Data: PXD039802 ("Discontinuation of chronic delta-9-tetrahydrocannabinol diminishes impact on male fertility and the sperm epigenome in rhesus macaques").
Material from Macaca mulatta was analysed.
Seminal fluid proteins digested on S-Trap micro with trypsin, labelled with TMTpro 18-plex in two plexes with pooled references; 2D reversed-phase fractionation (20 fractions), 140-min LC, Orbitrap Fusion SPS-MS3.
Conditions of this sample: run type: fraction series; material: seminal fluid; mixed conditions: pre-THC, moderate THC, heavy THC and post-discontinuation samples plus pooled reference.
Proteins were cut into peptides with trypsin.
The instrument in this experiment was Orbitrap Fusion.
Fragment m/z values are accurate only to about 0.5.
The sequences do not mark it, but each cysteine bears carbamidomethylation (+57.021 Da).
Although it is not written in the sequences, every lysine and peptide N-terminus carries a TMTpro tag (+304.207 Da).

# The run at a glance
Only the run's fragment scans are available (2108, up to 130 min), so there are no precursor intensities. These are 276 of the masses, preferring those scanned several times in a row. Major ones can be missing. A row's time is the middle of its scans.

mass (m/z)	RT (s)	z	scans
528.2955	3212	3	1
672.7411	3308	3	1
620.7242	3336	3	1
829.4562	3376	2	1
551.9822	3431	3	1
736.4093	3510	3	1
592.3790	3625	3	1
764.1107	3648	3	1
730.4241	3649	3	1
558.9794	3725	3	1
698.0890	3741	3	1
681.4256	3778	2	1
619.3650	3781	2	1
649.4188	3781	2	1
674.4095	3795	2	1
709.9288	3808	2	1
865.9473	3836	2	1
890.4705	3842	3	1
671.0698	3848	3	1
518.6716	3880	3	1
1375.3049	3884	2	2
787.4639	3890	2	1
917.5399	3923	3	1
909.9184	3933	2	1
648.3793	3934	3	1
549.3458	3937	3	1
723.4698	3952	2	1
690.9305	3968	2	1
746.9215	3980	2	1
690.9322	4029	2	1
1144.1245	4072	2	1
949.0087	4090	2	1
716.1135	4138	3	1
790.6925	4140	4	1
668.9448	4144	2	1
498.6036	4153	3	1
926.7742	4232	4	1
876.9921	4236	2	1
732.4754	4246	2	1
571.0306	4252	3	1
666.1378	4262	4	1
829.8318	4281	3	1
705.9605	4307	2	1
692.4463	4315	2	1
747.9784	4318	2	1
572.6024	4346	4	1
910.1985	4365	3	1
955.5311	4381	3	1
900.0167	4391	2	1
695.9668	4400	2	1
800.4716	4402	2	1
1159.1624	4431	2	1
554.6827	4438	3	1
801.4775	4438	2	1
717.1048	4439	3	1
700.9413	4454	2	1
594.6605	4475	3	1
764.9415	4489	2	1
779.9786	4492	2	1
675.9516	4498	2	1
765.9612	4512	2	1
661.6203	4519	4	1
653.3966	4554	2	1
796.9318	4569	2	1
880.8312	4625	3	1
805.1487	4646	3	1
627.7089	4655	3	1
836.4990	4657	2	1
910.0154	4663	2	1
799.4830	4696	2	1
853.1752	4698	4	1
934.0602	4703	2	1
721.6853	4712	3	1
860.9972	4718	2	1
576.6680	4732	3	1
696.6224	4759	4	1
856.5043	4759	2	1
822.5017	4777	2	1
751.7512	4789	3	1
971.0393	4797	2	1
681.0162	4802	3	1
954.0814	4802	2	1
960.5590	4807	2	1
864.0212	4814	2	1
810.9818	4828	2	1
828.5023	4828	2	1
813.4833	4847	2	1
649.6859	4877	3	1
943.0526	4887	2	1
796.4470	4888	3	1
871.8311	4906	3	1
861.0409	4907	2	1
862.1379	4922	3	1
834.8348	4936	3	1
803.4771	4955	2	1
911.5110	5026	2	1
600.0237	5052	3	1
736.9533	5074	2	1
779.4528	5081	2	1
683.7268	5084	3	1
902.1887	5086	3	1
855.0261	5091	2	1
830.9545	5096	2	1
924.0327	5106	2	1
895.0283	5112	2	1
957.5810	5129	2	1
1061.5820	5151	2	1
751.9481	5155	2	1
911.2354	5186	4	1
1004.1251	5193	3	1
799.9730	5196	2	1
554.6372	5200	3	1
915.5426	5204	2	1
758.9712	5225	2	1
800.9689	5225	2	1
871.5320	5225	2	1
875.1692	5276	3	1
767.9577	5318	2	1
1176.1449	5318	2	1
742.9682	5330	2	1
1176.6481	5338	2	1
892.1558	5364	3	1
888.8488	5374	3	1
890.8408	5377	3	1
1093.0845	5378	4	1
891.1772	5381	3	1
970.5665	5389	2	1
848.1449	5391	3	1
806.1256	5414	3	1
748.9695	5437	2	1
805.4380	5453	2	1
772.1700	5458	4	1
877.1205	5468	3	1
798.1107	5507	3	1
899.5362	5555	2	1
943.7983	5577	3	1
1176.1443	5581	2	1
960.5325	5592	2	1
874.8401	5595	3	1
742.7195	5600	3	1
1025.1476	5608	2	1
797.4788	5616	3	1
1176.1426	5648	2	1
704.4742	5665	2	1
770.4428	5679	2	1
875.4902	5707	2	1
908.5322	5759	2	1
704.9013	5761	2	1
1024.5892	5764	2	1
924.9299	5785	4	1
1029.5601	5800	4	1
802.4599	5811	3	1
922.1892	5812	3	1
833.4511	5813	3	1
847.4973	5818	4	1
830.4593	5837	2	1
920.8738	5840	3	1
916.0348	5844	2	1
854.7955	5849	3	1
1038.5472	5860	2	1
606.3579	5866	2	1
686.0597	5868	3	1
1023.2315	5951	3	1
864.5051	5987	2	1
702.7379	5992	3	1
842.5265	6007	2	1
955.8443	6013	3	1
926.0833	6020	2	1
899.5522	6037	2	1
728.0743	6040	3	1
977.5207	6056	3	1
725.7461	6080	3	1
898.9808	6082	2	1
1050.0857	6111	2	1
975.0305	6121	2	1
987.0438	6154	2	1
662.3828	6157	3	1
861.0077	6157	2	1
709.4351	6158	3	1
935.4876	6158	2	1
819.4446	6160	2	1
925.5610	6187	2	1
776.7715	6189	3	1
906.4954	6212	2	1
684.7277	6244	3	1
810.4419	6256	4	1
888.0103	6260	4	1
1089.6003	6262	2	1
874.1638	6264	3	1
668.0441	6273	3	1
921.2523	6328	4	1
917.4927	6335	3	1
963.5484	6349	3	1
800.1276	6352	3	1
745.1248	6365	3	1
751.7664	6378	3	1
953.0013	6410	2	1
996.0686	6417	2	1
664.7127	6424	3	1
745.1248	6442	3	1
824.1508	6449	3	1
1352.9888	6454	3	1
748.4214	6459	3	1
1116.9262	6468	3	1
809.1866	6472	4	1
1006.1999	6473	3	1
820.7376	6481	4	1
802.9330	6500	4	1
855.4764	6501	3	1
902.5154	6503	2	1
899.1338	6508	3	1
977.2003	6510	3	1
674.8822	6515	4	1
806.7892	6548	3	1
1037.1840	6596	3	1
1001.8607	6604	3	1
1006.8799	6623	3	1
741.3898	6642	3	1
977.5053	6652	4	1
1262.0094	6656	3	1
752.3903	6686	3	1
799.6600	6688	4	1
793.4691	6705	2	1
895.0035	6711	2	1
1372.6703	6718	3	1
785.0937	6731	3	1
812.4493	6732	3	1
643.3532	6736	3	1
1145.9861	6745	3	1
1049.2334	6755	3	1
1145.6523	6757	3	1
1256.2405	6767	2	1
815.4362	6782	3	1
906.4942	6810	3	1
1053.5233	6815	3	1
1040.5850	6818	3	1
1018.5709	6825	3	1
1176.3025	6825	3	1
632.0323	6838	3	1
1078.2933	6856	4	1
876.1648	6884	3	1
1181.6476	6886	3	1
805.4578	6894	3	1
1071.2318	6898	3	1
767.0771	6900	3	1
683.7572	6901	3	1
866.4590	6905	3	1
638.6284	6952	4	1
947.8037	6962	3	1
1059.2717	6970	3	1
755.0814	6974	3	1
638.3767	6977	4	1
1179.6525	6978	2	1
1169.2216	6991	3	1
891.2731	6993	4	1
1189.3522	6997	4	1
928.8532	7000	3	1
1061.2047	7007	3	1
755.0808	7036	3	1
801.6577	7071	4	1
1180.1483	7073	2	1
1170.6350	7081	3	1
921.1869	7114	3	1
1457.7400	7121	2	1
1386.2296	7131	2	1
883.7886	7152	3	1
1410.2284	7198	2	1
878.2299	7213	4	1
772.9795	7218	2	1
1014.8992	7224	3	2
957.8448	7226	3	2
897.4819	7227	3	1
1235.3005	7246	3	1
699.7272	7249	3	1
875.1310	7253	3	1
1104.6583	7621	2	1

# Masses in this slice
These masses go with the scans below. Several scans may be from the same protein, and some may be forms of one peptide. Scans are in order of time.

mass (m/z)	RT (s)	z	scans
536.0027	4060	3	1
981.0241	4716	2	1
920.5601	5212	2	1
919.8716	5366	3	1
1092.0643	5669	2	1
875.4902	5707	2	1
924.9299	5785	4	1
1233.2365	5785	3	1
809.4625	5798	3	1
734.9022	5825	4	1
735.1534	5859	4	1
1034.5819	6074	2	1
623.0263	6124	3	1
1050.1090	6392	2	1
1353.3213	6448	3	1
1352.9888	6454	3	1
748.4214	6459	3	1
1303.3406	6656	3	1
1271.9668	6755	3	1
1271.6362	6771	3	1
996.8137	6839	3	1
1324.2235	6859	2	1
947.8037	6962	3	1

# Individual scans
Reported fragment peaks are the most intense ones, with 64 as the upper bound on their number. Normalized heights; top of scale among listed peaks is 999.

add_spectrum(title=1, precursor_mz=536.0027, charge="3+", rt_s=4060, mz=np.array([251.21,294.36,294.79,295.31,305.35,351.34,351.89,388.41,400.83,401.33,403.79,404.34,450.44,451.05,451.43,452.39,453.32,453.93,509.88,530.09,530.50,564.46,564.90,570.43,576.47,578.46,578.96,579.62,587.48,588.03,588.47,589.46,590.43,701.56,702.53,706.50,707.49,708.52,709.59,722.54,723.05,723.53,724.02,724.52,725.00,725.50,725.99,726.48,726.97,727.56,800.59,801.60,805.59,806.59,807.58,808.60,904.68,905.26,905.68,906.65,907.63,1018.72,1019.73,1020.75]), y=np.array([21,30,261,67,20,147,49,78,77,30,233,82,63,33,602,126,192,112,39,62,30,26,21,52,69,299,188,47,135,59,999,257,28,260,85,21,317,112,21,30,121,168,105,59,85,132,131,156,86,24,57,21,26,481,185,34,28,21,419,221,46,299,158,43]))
Marked peaks:
451.43	y1 +K
588.47	y2 +H
294.79	y2^2+
701.56	y3 +I
351.34	y3^2+
800.59	y4 +V
400.83	y4^2+
450.44	y5^2+ +V
576.47	b3 +TIG
707.49	b4 +M
806.59	b5 +V
403.79	b5^2+
905.68	b6 +V
453.32	b6^2+
1018.72	b7 +I
509.88	b7^2+
578.46	b8^2+ +H
570.43	y2-H2O
452.39	y1 isotope
589.46	y2 isotope
702.53	y3 isotope
708.52	b4 isotope
801.60	y4 isotope
807.58	b5 isotope
906.65	b6 isotope
1019.73	b7 isotope
Top candidate: TIGMVVIHK [near certain, 99%]

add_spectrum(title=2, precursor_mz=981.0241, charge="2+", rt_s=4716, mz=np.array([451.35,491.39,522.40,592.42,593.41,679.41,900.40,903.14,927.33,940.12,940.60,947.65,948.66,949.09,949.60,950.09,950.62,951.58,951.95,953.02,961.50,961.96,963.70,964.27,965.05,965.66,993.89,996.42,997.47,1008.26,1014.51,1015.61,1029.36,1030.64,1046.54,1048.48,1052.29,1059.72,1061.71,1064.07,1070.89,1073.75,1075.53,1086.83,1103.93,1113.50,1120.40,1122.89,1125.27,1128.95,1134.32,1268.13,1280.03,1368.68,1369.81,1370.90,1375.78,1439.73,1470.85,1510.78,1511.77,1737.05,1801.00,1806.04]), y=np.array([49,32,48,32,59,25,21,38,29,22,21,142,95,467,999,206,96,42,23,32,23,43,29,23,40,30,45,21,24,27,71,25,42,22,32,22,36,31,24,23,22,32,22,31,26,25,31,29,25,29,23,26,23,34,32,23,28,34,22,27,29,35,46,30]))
Marked peaks:
451.35	y1 +K
522.40	y2 +A
593.41	y3 +A
947.65	y6 +PWA
1470.85	y11
491.39	b1 +W
592.42	b2 +T
679.41	b3 +S
1014.51	b6 +TSM[+15.9949]
1368.68	b9 +PWA
1439.73	b10 +A
1510.78	b11 +A
996.42	b6-H2O
948.66	y6 isotope
1015.61	b6 isotope
1511.77	b11 isotope
Top candidate: WTSTSM[+15.9949]PWAAAK [very likely, 90%]

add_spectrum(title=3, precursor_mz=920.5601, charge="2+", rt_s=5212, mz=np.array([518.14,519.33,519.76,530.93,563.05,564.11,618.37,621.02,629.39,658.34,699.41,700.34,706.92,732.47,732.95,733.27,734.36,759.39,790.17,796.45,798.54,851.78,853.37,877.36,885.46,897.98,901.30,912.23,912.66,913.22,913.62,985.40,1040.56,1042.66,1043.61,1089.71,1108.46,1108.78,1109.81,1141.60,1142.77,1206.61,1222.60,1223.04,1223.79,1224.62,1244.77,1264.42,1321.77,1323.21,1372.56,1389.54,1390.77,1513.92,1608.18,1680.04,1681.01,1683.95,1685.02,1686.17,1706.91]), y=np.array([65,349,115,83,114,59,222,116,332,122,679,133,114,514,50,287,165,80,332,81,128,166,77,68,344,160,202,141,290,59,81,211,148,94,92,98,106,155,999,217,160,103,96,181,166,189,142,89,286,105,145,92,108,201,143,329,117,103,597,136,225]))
Marked peaks:
699.41	y3 +TFK
798.54	y4 +V
912.66	y5 +N
1108.78	y7 +PV
1222.60	y8 +N
1321.77	y9 +V
519.33	b2 +TL
618.37	b3 +V
732.47	b4 +N
1042.66	b7 +PVN
1141.60	b8 +V
1224.62	b9-H2O
700.34	y3 isotope
1142.77	b8 isotope
Top candidate: TLVNPVNVTFK [near certain, 99%]

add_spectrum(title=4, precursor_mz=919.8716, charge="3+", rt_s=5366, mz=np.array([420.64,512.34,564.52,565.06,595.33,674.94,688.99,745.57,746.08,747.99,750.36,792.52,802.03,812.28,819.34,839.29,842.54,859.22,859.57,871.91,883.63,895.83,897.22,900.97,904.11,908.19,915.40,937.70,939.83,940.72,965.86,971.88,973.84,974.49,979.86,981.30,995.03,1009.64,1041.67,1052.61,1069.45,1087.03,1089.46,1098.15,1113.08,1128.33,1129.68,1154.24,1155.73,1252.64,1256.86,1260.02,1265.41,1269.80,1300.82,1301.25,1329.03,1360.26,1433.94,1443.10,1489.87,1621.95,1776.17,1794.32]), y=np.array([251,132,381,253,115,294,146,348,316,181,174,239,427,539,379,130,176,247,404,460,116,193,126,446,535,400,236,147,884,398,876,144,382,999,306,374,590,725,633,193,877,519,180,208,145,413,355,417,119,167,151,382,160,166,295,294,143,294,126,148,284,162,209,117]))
Marked peaks:
564.52	y2 +LK
1041.67	y6
1155.73	y7 +N
747.99	y10^2+ +LLL
897.22	y13^2+ +PSN
1113.08	y14^2+ +K
965.86	b3 +DLK
688.99	b7^2+
1489.87	b8 +L
745.57	b8^2+
802.03	b9^2+ +L
859.22	b10^2+ +N
1154.24	b15^2+
1776.17	y13-NH3
937.70	a3
420.64	y4^2+ or b1
Top candidate: DLKPSNLLLNTTCDLK [very likely, 95%]

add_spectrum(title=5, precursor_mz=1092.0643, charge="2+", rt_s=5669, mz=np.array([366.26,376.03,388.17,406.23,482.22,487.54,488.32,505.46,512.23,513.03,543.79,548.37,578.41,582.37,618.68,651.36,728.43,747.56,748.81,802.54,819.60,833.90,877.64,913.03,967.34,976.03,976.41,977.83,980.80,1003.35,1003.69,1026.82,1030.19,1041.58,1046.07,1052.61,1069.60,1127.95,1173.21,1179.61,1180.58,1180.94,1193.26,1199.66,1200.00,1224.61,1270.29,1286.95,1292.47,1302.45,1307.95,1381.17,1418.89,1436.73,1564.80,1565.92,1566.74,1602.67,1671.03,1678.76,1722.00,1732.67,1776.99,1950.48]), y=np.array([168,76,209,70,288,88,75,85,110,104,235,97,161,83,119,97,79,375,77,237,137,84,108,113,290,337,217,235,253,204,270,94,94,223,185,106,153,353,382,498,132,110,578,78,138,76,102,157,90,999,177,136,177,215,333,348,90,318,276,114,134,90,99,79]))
Marked peaks:
482.22	y3 +FCR
1179.61	y9
1564.80	y12 +EQQ
1776.99	y14 +VI
406.23	b1 +T
505.46	b2 +V
618.68	b3 +I
747.56	b4 +E
1003.69	b6 +QQ
1200.00	b8 +PV
487.54	b2-H2O
1180.58	y9 isotope
1565.92	y12 isotope
Top candidate: TVIEQQPVLCEVFCR with an M+1 precursor [toss-up, 40%] / TVIEQ[+0.9840]QPVLCEVFCR [long shot, 30%] / TVIEQQ[+0.9840]PVLCEVFCR [long shot, 10%] / other [long shot, 20%]

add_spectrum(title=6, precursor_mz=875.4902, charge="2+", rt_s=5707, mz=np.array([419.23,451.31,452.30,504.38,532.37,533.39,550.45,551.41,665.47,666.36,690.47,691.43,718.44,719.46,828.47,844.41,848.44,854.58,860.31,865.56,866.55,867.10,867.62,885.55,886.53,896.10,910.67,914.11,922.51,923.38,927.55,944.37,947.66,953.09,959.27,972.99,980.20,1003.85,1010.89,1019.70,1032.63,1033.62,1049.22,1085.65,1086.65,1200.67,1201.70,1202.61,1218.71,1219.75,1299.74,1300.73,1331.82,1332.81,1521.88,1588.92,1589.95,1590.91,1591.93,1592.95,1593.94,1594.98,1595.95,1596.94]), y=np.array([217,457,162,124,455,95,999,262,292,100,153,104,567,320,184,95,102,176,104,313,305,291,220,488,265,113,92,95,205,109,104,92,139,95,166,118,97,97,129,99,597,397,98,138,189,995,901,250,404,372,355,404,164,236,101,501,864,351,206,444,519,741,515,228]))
Marked peaks:
451.31	y1 +K
550.45	y2 +V
665.47	y3 +D
828.47	y4 +Y
885.55	y5 +G
1032.63	y6 +F
1218.71	y7 +W
1331.82	y8 +L
419.23	b1 +N
532.37	b2 +L
718.44	b3 +W
865.56	b4 +F
922.51	b5 +G
1085.65	b6 +Y
1200.67	b7 +D
1299.74	b8 +V
848.44	b4-NH3
504.38	a2
690.47	a3
452.30	y1 isotope
551.41	y2 isotope
666.36	y3 isotope
719.46	b3 isotope
886.53	y5 isotope
923.38	b5 isotope
1033.62	y6 isotope
1201.70	b7 isotope
1219.75	y7 isotope
Top candidate: NLWFGYDVK [near certain, 99%]

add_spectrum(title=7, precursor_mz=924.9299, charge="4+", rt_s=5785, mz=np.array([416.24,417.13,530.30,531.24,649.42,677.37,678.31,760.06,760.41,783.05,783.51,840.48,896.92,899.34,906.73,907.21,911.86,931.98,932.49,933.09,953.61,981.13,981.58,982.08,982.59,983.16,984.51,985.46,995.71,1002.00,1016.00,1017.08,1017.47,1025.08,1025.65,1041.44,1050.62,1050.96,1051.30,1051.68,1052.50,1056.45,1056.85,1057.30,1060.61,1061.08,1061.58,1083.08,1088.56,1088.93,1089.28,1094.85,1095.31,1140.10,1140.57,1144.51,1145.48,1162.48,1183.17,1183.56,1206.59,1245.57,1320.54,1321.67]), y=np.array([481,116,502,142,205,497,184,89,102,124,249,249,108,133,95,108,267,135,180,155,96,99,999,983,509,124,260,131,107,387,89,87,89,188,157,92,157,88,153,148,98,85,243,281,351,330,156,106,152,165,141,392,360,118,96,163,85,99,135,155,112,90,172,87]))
Marked peaks:
416.24	y4
530.30	y5 +N
677.37	y6 +F
840.48	y7 +Y
984.51	y9 +GS
1144.51	y10 +C
1245.57	y11 +T
953.61	y19^2+
931.98	b14^2+
981.58	b15^2+ +V
1025.08	b16^2+ +S
1060.61	b17^2+ +A
1089.28	b18^2+ +G
1183.17	b20^2+ +TS
1016.00	b16-H2O^2+
417.13	y4 isotope
531.24	y5 isotope
678.31	y6 isotope
985.46	y9 isotope
1145.48	y10 isotope
Top candidate: IYVDAVINHMCGNAVSAGTSSTCGSYFNPGSR [very likely, 90%]

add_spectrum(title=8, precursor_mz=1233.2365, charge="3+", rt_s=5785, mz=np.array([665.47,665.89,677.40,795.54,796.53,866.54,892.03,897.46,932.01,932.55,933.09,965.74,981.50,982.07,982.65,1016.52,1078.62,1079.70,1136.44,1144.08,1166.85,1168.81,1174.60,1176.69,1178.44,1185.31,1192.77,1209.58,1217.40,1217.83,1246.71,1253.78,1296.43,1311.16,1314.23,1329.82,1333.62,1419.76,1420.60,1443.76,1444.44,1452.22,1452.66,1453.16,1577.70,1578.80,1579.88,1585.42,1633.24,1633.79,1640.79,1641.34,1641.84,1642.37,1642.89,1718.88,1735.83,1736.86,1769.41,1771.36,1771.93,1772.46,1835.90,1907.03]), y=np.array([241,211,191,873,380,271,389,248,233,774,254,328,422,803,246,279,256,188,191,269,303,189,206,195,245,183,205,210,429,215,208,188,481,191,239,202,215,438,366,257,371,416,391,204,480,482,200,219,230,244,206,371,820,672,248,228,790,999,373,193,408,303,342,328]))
Marked peaks:
1246.71	y11
1333.62	y12 +S
1578.80	y15 +GTS
1736.86	y17 +SA
1835.90	y18 +V
1907.03	y19 +A
1185.31	y23^2+
1253.78	y24^2+ +H
1452.22	y28^2+
1640.79	y31^2+ +YVD
795.54	b4
866.54	b5 +A
965.74	b6 +V
1078.62	b7 +I
1192.77	b8 +N
1329.82	b9 +H
665.47	b9^2+
932.01	b14^2+
1641.84	b28^2+
1718.88	b30^2+ +PG
1217.83	b21-H2O^2+
796.53	b4 isotope
1079.70	b7 isotope
1579.88	y15 isotope
Top candidate: IYVDAVINHMCGNAVSAGTSSTCGSYFN[+0.9840]PGSR [toss-up, 55%] / IYVDAVINHMCGN[+0.9840]AVSAGTSSTCGSYFNPGSR [long shot, 15%] / other [long shot, 30%]

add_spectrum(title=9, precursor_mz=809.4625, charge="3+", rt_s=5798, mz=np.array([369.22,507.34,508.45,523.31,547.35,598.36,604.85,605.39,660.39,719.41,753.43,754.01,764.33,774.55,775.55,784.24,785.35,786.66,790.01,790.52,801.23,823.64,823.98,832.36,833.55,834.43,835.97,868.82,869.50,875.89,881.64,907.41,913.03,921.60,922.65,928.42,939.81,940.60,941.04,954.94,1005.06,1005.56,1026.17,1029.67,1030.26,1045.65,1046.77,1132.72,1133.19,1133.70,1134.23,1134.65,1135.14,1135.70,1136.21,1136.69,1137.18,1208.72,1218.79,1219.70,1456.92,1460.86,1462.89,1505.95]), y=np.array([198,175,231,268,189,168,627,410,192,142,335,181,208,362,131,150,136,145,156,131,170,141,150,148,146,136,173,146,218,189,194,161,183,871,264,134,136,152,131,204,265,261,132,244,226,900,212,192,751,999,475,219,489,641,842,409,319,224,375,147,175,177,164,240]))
Marked peaks:
369.22	y3 +PPR
1045.65	y6 +PFK
1208.72	y7 +Y
604.85	y7^2+
1505.95	y10 +PAE
753.43	y10^2+
940.60	y13^2+ +INF
1005.06	y14^2+ +E
547.35	b2 +IE
774.55	b4 +IN
921.60	b5 +F
1218.79	b8 +PAE
1029.67	b12^2+
1460.86	b10-H2O
660.39	b3 or y8-H2O^2+
775.55	b4 isotope
922.65	b5 isotope
1046.77	y6 isotope
1219.70	b8 isotope
Top candidate: IEINFPAEYPFKPPR [near certain, 99%]

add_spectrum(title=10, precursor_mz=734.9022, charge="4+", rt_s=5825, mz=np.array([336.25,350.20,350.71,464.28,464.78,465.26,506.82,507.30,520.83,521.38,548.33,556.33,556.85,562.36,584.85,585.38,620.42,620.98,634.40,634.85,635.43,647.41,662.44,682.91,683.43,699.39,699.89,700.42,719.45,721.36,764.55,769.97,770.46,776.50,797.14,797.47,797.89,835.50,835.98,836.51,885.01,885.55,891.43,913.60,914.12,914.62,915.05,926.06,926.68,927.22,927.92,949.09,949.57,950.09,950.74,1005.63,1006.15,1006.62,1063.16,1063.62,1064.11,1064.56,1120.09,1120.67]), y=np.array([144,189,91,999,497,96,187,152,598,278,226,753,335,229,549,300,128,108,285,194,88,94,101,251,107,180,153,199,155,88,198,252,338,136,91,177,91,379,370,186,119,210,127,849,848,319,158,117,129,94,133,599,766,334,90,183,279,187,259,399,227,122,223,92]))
Marked peaks:
548.33	y4
647.41	y5 +V
776.50	y6 +E
891.43	y7 +D
662.44	y8^2+ +K
719.45	y9^2+ +N
769.97	y10^2+ +T
835.50	y11^2+ +M
885.01	y12^2+ +V
913.60	y13^2+ +G
949.09	y14^2+ +A
1005.63	y15^2+ +I
1063.16	y16^2+ +D
1120.09	y17^2+ +L
562.36	b2 +WA
699.39	b3 +H
350.20	b3^2+
464.28	b5^2+ +LD
520.83	b6^2+ +I
556.33	b7^2+ +A
584.85	b8^2+ +G
634.40	b9^2+ +V
699.89	b10^2+ +M
Top candidate: WAHLDIAGVMTNKDEVPYLR [near certain, 99%]

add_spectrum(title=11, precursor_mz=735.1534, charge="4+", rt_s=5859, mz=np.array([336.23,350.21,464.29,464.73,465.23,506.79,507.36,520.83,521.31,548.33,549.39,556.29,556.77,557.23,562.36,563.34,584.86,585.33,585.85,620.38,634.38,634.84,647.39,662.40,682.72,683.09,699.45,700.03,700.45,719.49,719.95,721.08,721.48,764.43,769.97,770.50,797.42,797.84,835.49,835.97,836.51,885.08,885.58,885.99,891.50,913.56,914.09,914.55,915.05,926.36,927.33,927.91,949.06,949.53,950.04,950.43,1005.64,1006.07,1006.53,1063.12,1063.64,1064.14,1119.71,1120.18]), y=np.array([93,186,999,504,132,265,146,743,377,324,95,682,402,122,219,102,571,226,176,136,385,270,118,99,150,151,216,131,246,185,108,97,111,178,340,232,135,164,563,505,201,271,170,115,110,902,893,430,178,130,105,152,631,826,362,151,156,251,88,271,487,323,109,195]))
Marked peaks:
548.33	y4
647.39	y5 +V
891.50	y7 +DE
662.40	y8^2+ +K
719.49	y9^2+ +N
769.97	y10^2+ +T
835.49	y11^2+ +M
885.08	y12^2+ +V
913.56	y13^2+ +G
949.06	y14^2+ +A
1005.64	y15^2+ +I
1063.12	y16^2+ +D
1119.71	y17^2+ +L
562.36	b2 +WA
699.45	b3 +H
350.21	b3^2+
464.29	b5^2+ +LD
520.83	b6^2+ +I
556.29	b7^2+ +A
584.86	b8^2+ +G
634.38	b9^2+ +V
700.03	b10^2+ +M
549.39	y4 isotope
563.34	b2 isotope
Top candidate: WAHLDIAGVMTNKDEVPYLR with an M+1 precursor [very likely, 85%] / other [long shot, 15%]

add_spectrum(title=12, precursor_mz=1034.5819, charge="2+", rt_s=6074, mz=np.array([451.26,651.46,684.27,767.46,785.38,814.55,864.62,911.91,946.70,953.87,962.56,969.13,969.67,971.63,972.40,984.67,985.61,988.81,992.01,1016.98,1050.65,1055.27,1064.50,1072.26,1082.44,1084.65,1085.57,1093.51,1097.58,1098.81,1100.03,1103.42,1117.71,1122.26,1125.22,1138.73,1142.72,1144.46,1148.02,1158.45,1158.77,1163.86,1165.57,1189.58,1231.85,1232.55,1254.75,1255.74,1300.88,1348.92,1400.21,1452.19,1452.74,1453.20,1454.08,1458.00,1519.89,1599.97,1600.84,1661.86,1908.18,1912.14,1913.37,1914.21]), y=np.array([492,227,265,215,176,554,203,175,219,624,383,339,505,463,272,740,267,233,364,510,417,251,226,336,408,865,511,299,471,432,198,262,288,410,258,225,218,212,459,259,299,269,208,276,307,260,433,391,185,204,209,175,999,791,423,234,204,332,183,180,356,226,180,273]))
Marked peaks:
451.26	y1 +K
651.46	y3 +TV
814.55	y4 +Y
984.67	y6 +GI
1097.58	y7 +I
684.27	b3 +SYE
785.38	b4 +T
971.63	b5 +W
1084.65	b6 +I
1254.75	b8 +GI
767.46	b4-H2O
985.61	y6 isotope
1085.57	b6 isotope
1255.74	b8 isotope
Top candidate: SYETWIGIYTVK [near certain, 99%]

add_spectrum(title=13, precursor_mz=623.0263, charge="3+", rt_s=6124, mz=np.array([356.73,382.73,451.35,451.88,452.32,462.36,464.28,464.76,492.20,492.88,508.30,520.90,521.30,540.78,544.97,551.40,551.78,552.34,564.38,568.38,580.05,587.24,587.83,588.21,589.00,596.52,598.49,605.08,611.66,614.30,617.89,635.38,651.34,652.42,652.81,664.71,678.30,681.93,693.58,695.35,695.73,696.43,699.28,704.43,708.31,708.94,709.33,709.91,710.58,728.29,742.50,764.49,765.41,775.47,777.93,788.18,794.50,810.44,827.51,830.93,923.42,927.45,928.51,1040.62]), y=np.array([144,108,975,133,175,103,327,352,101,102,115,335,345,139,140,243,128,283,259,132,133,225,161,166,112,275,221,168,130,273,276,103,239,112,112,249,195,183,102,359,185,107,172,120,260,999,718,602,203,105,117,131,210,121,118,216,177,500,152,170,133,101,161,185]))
Marked peaks:
451.35	y1 +K
598.49	y2 +F
827.51	y4 +DN
552.34	y6^2+ +YL
587.83	y7^2+ +A
764.49	b4
927.45	b5 +Y
464.76	b5^2+
1040.62	b6 +L
521.30	b6^2+
635.38	b8^2+ +DN
708.94	b9^2+ +F
Top candidate: LQFAYLDNFK [near certain, 99%]

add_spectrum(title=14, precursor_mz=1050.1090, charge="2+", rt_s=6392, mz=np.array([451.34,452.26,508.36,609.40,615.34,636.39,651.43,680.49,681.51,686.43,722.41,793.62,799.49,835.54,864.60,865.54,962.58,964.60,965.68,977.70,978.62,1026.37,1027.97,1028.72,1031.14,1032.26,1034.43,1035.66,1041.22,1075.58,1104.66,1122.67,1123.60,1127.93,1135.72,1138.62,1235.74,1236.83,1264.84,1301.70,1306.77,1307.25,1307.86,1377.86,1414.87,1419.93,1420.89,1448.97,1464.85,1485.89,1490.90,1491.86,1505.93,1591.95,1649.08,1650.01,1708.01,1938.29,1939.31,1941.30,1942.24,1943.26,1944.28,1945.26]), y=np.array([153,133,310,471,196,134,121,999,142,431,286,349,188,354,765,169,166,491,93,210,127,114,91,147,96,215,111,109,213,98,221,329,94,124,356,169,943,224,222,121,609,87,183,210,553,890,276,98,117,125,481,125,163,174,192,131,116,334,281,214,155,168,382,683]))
Marked peaks:
451.34	y1 +K
508.36	y2 +G
609.40	y3 +T
680.49	y4 +A
793.62	y5 +I
864.60	y6 +A
977.70	y7 +I
1135.72	y9 +SA
1264.84	y10 +E
1377.86	y11 +L
1448.97	y12 +A
1505.93	y13 +G
1708.01	y15 +TT
651.43	b4
722.41	b5 +A
835.54	b6 +L
964.60	b7 +E
1122.67	b9 +SA
1235.74	b10 +I
1306.77	b11 +A
1419.93	b12 +I
1490.90	b13 +A
1591.95	b14 +T
1649.08	b15 +G
1104.66	b9-H2O
1041.22	precursor-H2O^2+
681.51	y4 isotope
865.54	y6 isotope
965.68	b7 isotope
978.62	y7 isotope
1123.60	b9 isotope
1236.83	b10 isotope
1420.89	b12 isotope
1491.86	b13 isotope
1650.01	b15 isotope
Top candidate: STTGALESAIAIATGK [near certain, 99%]

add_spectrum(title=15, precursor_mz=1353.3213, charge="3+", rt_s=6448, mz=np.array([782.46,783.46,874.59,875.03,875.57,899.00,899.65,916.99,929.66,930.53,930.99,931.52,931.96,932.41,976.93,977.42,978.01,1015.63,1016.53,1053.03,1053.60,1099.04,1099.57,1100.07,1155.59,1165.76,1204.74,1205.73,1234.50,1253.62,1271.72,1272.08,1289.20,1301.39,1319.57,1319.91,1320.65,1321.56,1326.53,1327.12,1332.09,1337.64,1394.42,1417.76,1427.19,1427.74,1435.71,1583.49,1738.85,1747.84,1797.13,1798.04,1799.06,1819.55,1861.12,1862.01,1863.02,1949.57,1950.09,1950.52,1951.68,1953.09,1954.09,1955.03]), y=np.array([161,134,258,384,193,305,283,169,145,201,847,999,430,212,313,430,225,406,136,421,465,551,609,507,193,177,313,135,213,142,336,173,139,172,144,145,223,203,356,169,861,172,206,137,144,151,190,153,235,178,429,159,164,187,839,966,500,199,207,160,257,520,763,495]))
Marked peaks:
782.46	y4
929.66	y5 +F
1204.74	y7 +FQ
1319.91	y8 +D
1953.09	y13
977.42	y13^2+
1099.04	y15^2+ +PF
1155.59	y16^2+ +I
1819.55	y24^2+
1015.63	b3 +DYK
1747.84	b9
874.59	b9^2+
1861.12	b10 +I
930.99	b10^2+
1053.03	b12^2+ +PF
1427.19	b18^2+
1417.76	y9-NH3
1016.53	b3 isotope
1205.73	y7 isotope
1862.01	b10 isotope
1954.09	y13 isotope
Top candidate: DYKPTCM[+15.9949]LNIPFPCNFDDFQFCGNK with an M+1 precursor [toss-up, 40%] / DYKPTCM[+15.9949]LNIPFPCNFDDFQFCGN[+0.9840]K [long shot, 25%] / DYKPTCM[+15.9949]LNIPFPCNFDDFQ[+0.9840]FCGNK [long shot, 15%] / other [long shot, 20%]

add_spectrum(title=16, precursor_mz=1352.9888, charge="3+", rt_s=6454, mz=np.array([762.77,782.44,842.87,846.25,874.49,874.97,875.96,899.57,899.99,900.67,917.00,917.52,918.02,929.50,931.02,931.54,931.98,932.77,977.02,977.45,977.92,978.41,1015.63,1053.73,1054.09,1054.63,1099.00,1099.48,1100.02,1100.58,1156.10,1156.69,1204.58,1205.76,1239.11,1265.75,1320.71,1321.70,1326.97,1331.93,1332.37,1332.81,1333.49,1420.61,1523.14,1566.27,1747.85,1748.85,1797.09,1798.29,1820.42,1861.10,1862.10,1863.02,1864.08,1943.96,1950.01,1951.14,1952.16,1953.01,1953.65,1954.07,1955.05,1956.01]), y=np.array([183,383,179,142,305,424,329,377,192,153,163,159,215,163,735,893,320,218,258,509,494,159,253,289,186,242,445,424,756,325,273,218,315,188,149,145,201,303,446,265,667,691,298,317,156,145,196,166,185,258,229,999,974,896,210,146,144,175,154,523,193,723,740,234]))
Marked peaks:
782.44	y4
929.50	y5 +F
1204.58	y7 +FQ
1953.01	y13
977.02	y13^2+
1099.00	y15^2+ +PF
1015.63	b3 +DYK
1747.85	b9
874.49	b9^2+
1861.10	b10 +I
931.02	b10^2+
1239.11	b15^2+
1205.76	y7 isotope
1748.85	b9 isotope
1862.10	b10 isotope
Top candidate: DYKPTCM[+15.9949]LNIPFPCNFDDFQFCGNK [very likely, 90%]

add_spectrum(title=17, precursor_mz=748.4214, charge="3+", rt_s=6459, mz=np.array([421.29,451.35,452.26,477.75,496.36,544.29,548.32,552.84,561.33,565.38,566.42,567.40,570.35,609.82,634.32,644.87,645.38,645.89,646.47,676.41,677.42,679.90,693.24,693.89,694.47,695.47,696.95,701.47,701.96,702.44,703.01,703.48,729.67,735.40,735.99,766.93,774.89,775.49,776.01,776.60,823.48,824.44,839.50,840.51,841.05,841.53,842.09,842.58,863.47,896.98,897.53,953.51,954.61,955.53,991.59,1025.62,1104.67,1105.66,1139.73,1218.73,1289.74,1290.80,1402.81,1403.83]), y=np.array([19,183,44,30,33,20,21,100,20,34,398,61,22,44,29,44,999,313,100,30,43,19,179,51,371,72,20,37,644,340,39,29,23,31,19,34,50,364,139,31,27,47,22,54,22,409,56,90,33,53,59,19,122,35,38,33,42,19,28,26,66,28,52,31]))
Marked peaks:
451.35	y1 +K
566.42	y2 +D
694.47	y3 +Q
841.53	y4 +F
954.61	y5 +L
1025.62	y6 +A
1139.73	y7 +N
570.35	y7^2+
634.32	b3 +SEL
735.40	b4 +T
863.47	b5 +Q
991.59	b6 +Q
1104.67	b7 +L
552.84	b7^2+
1218.73	b8 +N
1289.74	b9 +A
645.38	b9^2+
1402.81	b10 +L
701.96	b10^2+
775.49	b11^2+ +F
839.50	b12^2+ +Q
896.98	b13^2+ +D
676.41	y3-H2O
677.42	y3-NH3
823.48	y4-H2O
693.24	b10-H2O^2+
452.26	y1 isotope
567.40	y2 isotope
695.47	y3 isotope
955.53	y5 isotope
1105.66	b7 isotope
1290.80	b9 isotope
1403.83	b10 isotope
Top candidate: SELTQQLNALFQDK [near certain, 99%]

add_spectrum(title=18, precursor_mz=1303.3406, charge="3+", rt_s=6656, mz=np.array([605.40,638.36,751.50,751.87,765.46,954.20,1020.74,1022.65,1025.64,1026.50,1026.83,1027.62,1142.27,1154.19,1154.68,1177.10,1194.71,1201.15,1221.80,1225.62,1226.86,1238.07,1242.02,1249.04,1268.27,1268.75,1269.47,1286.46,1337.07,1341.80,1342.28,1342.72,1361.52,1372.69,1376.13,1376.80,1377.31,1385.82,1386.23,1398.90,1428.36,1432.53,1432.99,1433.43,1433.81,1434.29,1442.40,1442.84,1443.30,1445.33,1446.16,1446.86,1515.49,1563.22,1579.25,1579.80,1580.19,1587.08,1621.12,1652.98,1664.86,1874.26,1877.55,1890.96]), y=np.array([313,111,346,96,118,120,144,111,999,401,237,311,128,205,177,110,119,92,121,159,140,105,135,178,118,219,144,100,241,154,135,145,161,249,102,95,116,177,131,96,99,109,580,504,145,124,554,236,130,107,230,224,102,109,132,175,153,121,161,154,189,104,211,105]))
Marked peaks:
605.40	y3 +PGK
765.46	y4 +C
1025.64	y6 +PY
1225.62	y8 +SL
1372.69	y9 +F
1579.25	y22^2+
638.36	b3 +YLG
751.50	b4 +I
1154.19	b15^2+
1268.27	b17^2+ +DL
1341.80	b18^2+ +F
1432.99	b20-H2O^2+
1020.74	y21^3+ or b7
1026.50	y6 isotope
Top candidate: YLGIPGDKEYCISSDDLFSLPYCPGK with an M+1 precursor [very likely, 90%]

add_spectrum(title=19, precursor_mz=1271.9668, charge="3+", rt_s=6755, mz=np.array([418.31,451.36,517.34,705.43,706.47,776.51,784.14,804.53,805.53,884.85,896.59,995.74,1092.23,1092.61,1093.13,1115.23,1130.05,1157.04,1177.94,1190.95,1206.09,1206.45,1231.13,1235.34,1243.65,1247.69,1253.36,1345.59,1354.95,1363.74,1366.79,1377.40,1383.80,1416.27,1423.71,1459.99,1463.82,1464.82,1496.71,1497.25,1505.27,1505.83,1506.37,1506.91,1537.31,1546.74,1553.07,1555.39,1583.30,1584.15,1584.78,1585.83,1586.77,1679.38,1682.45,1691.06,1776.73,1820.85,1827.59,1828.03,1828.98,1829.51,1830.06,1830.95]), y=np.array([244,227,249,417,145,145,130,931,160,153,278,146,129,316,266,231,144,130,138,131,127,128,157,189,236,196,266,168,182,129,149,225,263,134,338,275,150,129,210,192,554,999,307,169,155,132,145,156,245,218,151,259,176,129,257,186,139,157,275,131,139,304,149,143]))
Marked peaks:
451.36	y1 +K
896.59	y5
995.74	y6 +V
1247.69	y8 +DH
1463.82	y10 +SE
1363.74	y20^2+
1505.27	y22^2+ +PW
1583.30	y24^2+ +GV
418.31	b1 +L
517.34	b2 +V
705.43	b4 +MG
804.53	b5 +V
1585.83	b11
776.51	a5
706.47	b4 isotope
805.53	b5 isotope
1464.82	y10 isotope
1586.77	b11 isotope
Top candidate: LVMGVPWYGYDYTCLNLSEDHVCTIAK with an M+1 precursor [toss-up, 45%] / LVMGVPWYGYDYTCLN[+0.9840]LSEDHVCTIAK [long shot, 30%] / other [long shot, 25%]

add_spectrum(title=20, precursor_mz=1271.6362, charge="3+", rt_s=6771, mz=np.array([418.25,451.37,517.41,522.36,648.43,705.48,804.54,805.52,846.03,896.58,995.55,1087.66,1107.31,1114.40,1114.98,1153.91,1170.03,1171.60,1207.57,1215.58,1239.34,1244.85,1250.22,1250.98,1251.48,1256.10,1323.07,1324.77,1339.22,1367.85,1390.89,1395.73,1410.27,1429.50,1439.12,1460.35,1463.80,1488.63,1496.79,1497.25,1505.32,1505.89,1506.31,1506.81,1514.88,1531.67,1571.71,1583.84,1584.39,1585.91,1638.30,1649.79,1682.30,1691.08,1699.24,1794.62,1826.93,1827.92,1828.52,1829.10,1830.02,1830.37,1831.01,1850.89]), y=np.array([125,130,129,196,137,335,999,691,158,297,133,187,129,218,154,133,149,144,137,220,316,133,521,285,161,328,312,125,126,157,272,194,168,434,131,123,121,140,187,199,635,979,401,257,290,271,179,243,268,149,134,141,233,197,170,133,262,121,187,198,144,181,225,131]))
Marked peaks:
451.37	y1 +K
522.36	y2 +A
896.58	y5 +CTI
995.55	y6 +V
1463.80	y10
846.03	y12^2+ +NL
1114.98	y16^2+
1505.32	y22^2+
418.25	b1 +L
517.41	b2 +V
648.43	b3 +M
705.48	b4 +G
804.54	b5 +V
1087.66	b7 +PW
1585.91	b11
1244.85	y18-H2O^2+
Top candidate: LVMGVPWYGYDYTCLNLSEDHVCTIAK [near certain, 99%]

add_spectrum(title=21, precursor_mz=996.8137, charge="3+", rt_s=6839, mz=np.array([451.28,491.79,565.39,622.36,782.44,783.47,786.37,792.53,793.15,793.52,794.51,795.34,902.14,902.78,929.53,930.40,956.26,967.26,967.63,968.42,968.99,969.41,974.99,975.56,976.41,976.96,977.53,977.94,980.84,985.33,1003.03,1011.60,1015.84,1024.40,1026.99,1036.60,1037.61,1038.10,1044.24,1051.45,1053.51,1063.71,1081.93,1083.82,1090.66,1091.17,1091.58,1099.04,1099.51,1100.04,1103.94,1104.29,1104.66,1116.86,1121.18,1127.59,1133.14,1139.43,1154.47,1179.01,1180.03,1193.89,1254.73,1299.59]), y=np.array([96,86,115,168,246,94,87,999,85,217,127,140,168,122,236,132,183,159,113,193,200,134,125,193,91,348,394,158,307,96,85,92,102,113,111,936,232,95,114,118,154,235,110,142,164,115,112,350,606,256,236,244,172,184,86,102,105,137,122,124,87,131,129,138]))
Relative to scan 16, this peptide measures about 1068.53 Da lighter. Shared peaks include scan 16's y4, y5, y13^2+ and y15^2+. Moved by the same mass: scan 16's b10 to 792.53 (b4 here).
Marked peaks:
451.28	y1 +K
622.36	y3 +GN
782.44	y4 +C
929.53	y5 +F
976.96	y13^2+
1099.04	y15^2+ +PF
792.53	b4
1036.60	b6 +PF
1104.29	b15^2+
565.39	y2 or b2
783.47	y4 isotope
930.40	y5 isotope
1037.61	b6 isotope
Top candidate: M[+15.9949]LNIPFPCNFDDFQFCGNK [very likely, 90%]

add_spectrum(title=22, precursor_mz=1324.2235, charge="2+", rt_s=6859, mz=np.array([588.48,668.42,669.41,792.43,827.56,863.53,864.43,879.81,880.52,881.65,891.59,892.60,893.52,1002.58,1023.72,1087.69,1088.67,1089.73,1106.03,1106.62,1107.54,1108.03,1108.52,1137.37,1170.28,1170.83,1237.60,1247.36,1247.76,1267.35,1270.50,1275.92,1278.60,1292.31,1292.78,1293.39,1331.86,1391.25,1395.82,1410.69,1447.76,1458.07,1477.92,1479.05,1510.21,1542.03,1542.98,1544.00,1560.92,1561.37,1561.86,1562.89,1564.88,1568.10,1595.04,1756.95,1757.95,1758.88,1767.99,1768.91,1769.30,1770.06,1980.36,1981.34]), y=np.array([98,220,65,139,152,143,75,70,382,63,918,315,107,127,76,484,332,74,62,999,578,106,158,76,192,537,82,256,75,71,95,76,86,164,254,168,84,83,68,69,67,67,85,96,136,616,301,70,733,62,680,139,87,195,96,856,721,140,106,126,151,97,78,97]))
Marked peaks:
668.42	y3 +GCK
880.52	y5 +PD
1106.62	y7 +PE
1560.92	y11
1756.95	y13 +PV
588.48	b3 +GIL
792.43	b5 +M[+15.9949]G
891.59	b6 +V
1087.69	b8 +PV
1331.86	b10 +PF
1542.03	b12 +PI
1767.99	b14 +PE
863.53	y5-NH3 or a6
669.41	y3 isotope
881.65	y5 isotope
892.60	b6 isotope
1088.67	b8 isotope
1107.54	y7 isotope
1542.98	b12 isotope
1757.95	y13 isotope
1768.91	b14 isotope
Top candidate: GILM[+15.9949]GVPVPFPIPEPDGCK [very likely, 90%]

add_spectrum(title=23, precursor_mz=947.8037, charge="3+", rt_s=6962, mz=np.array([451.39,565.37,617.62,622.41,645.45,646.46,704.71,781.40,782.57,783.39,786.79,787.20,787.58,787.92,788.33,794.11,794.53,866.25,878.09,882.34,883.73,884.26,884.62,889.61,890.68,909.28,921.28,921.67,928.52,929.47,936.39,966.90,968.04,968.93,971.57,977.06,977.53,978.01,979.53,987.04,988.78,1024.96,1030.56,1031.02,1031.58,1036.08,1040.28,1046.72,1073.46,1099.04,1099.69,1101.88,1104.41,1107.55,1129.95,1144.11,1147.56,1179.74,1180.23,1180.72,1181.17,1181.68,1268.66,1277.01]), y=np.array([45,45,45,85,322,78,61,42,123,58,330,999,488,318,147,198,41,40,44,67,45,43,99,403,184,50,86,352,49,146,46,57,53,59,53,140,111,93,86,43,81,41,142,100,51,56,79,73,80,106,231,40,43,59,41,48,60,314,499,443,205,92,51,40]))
Relative to scan 21, the neutral mass is about 147.03 Da lighter. The peaks in common include that scan's y1, y3, y4, y5, y13^2+ and y15^2+. Moved by the same mass, divided by the ion's charge: scan 21's b4 to 645.45 (b3 here), b6 to 889.61 (b5 here), b15^2+ to 1030.56 (b14^2+ here).
Marked peaks:
451.39	y1 +K
565.37	y2 +N
622.41	y3 +G
782.57	y4 +C
929.47	y5 +F
928.52	y12^2+
977.06	y13^2+ +P
1099.04	y15^2+ +PF
645.45	b3 +LNI
889.61	b5 +PF
1030.56	b14^2+
646.46	b3 isotope
783.39	y4 isotope
890.68	b5 isotope
Top candidate: LNIPFPCNFDDFQFCGNK [very likely, 90%]

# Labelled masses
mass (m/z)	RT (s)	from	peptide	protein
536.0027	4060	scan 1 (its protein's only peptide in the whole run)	TIGMVVIHK	AGA (rests on one peptide)
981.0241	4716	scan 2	WTSTSM[+15.9949]PWAAAK	ASRGL1
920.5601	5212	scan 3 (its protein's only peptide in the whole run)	TLVNPVNVTFK	LYPLA1 (rests on one peptide)
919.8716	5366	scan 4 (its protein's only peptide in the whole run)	DLKPSNLLLNTTCDLK	MAPK1 (rests on one peptide)
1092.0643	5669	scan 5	TVIEQQPVLCEVFCR with an M+1 precursor (modification uncertain)	Glutathione hydrolase (A0A5F7ZVA7)
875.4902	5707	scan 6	NLWFGYDVK	Glutathione hydrolase (A0A5F7ZVA7)
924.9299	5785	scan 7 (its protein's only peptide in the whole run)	IYVDAVINHMCGNAVSAGTSSTCGSYFNPGSR	AMY2B (rests on one peptide)
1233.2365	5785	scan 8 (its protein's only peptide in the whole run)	IYVDAVINHMCGNAVSAGTSSTCGSYFN[+0.9840]PGSR (uncertain)	AMY2B, if the peptide is right (rests on one peptide)
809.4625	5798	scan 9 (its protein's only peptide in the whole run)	IEINFPAEYPFKPPR	UBE2L5 (rests on one peptide)
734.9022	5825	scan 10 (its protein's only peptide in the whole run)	WAHLDIAGVMTNKDEVPYLR	LAP3 (rests on one peptide)
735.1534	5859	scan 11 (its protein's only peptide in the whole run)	WAHLDIAGVMTNKDEVPYLR with an M+1 precursor	LAP3 (rests on one peptide)
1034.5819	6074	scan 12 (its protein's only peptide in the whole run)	SYETWIGIYTVK	EPDR1 (rests on one peptide)
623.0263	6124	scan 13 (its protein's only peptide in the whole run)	LQFAYLDNFK	CNTN4 (rests on one peptide)
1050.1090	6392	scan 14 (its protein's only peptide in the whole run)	STTGALESAIAIATGK	CTSH (rests on one peptide)
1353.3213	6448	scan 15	DYKPTCM[+15.9949]LNIPFPCNFDDFQFCGNK with an M+1 precursor (only a guess)	ADAM7, if the peptide is right
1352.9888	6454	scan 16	DYKPTCM[+15.9949]LNIPFPCNFDDFQFCGNK	ADAM7
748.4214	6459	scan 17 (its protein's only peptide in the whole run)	SELTQQLNALFQDK	APOA4 (rests on one peptide)
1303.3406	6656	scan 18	YLGIPGDKEYCISSDDLFSLPYCPGK with an M+1 precursor	TXNRD1
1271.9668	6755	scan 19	LVMGVPWYGYDYTCLNLSEDHVCTIAK with an M+1 precursor (only a guess)	Di-N-acetylchitobiase (G8F195), if the peptide is right
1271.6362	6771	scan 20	LVMGVPWYGYDYTCLNLSEDHVCTIAK	Di-N-acetylchitobiase (G8F195)
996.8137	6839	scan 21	M[+15.9949]LNIPFPCNFDDFQFCGNK	ADAM7
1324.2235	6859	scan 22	GILM[+15.9949]GVPVPFPIPEPDGCK	NPC intracellular cholesterol transporter 2 (G7MYT1)
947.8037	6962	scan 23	LNIPFPCNFDDFQFCGNK	ADAM7

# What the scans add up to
- Scans 5 and 6: 2 peptides of Glutathione hydrolase (LOC700936, A0A5F7ZVA7). These scans cover residues 178-192 and 483-491 of its 564 residues.
- Scans 16, 21 and 23: 3 peptides of ADAM metallopeptidase domain 7 (ADAM7, A0A5K1VF20). These scans cover residues 384-408 of its 776 residues. Scan 15 may belong here too.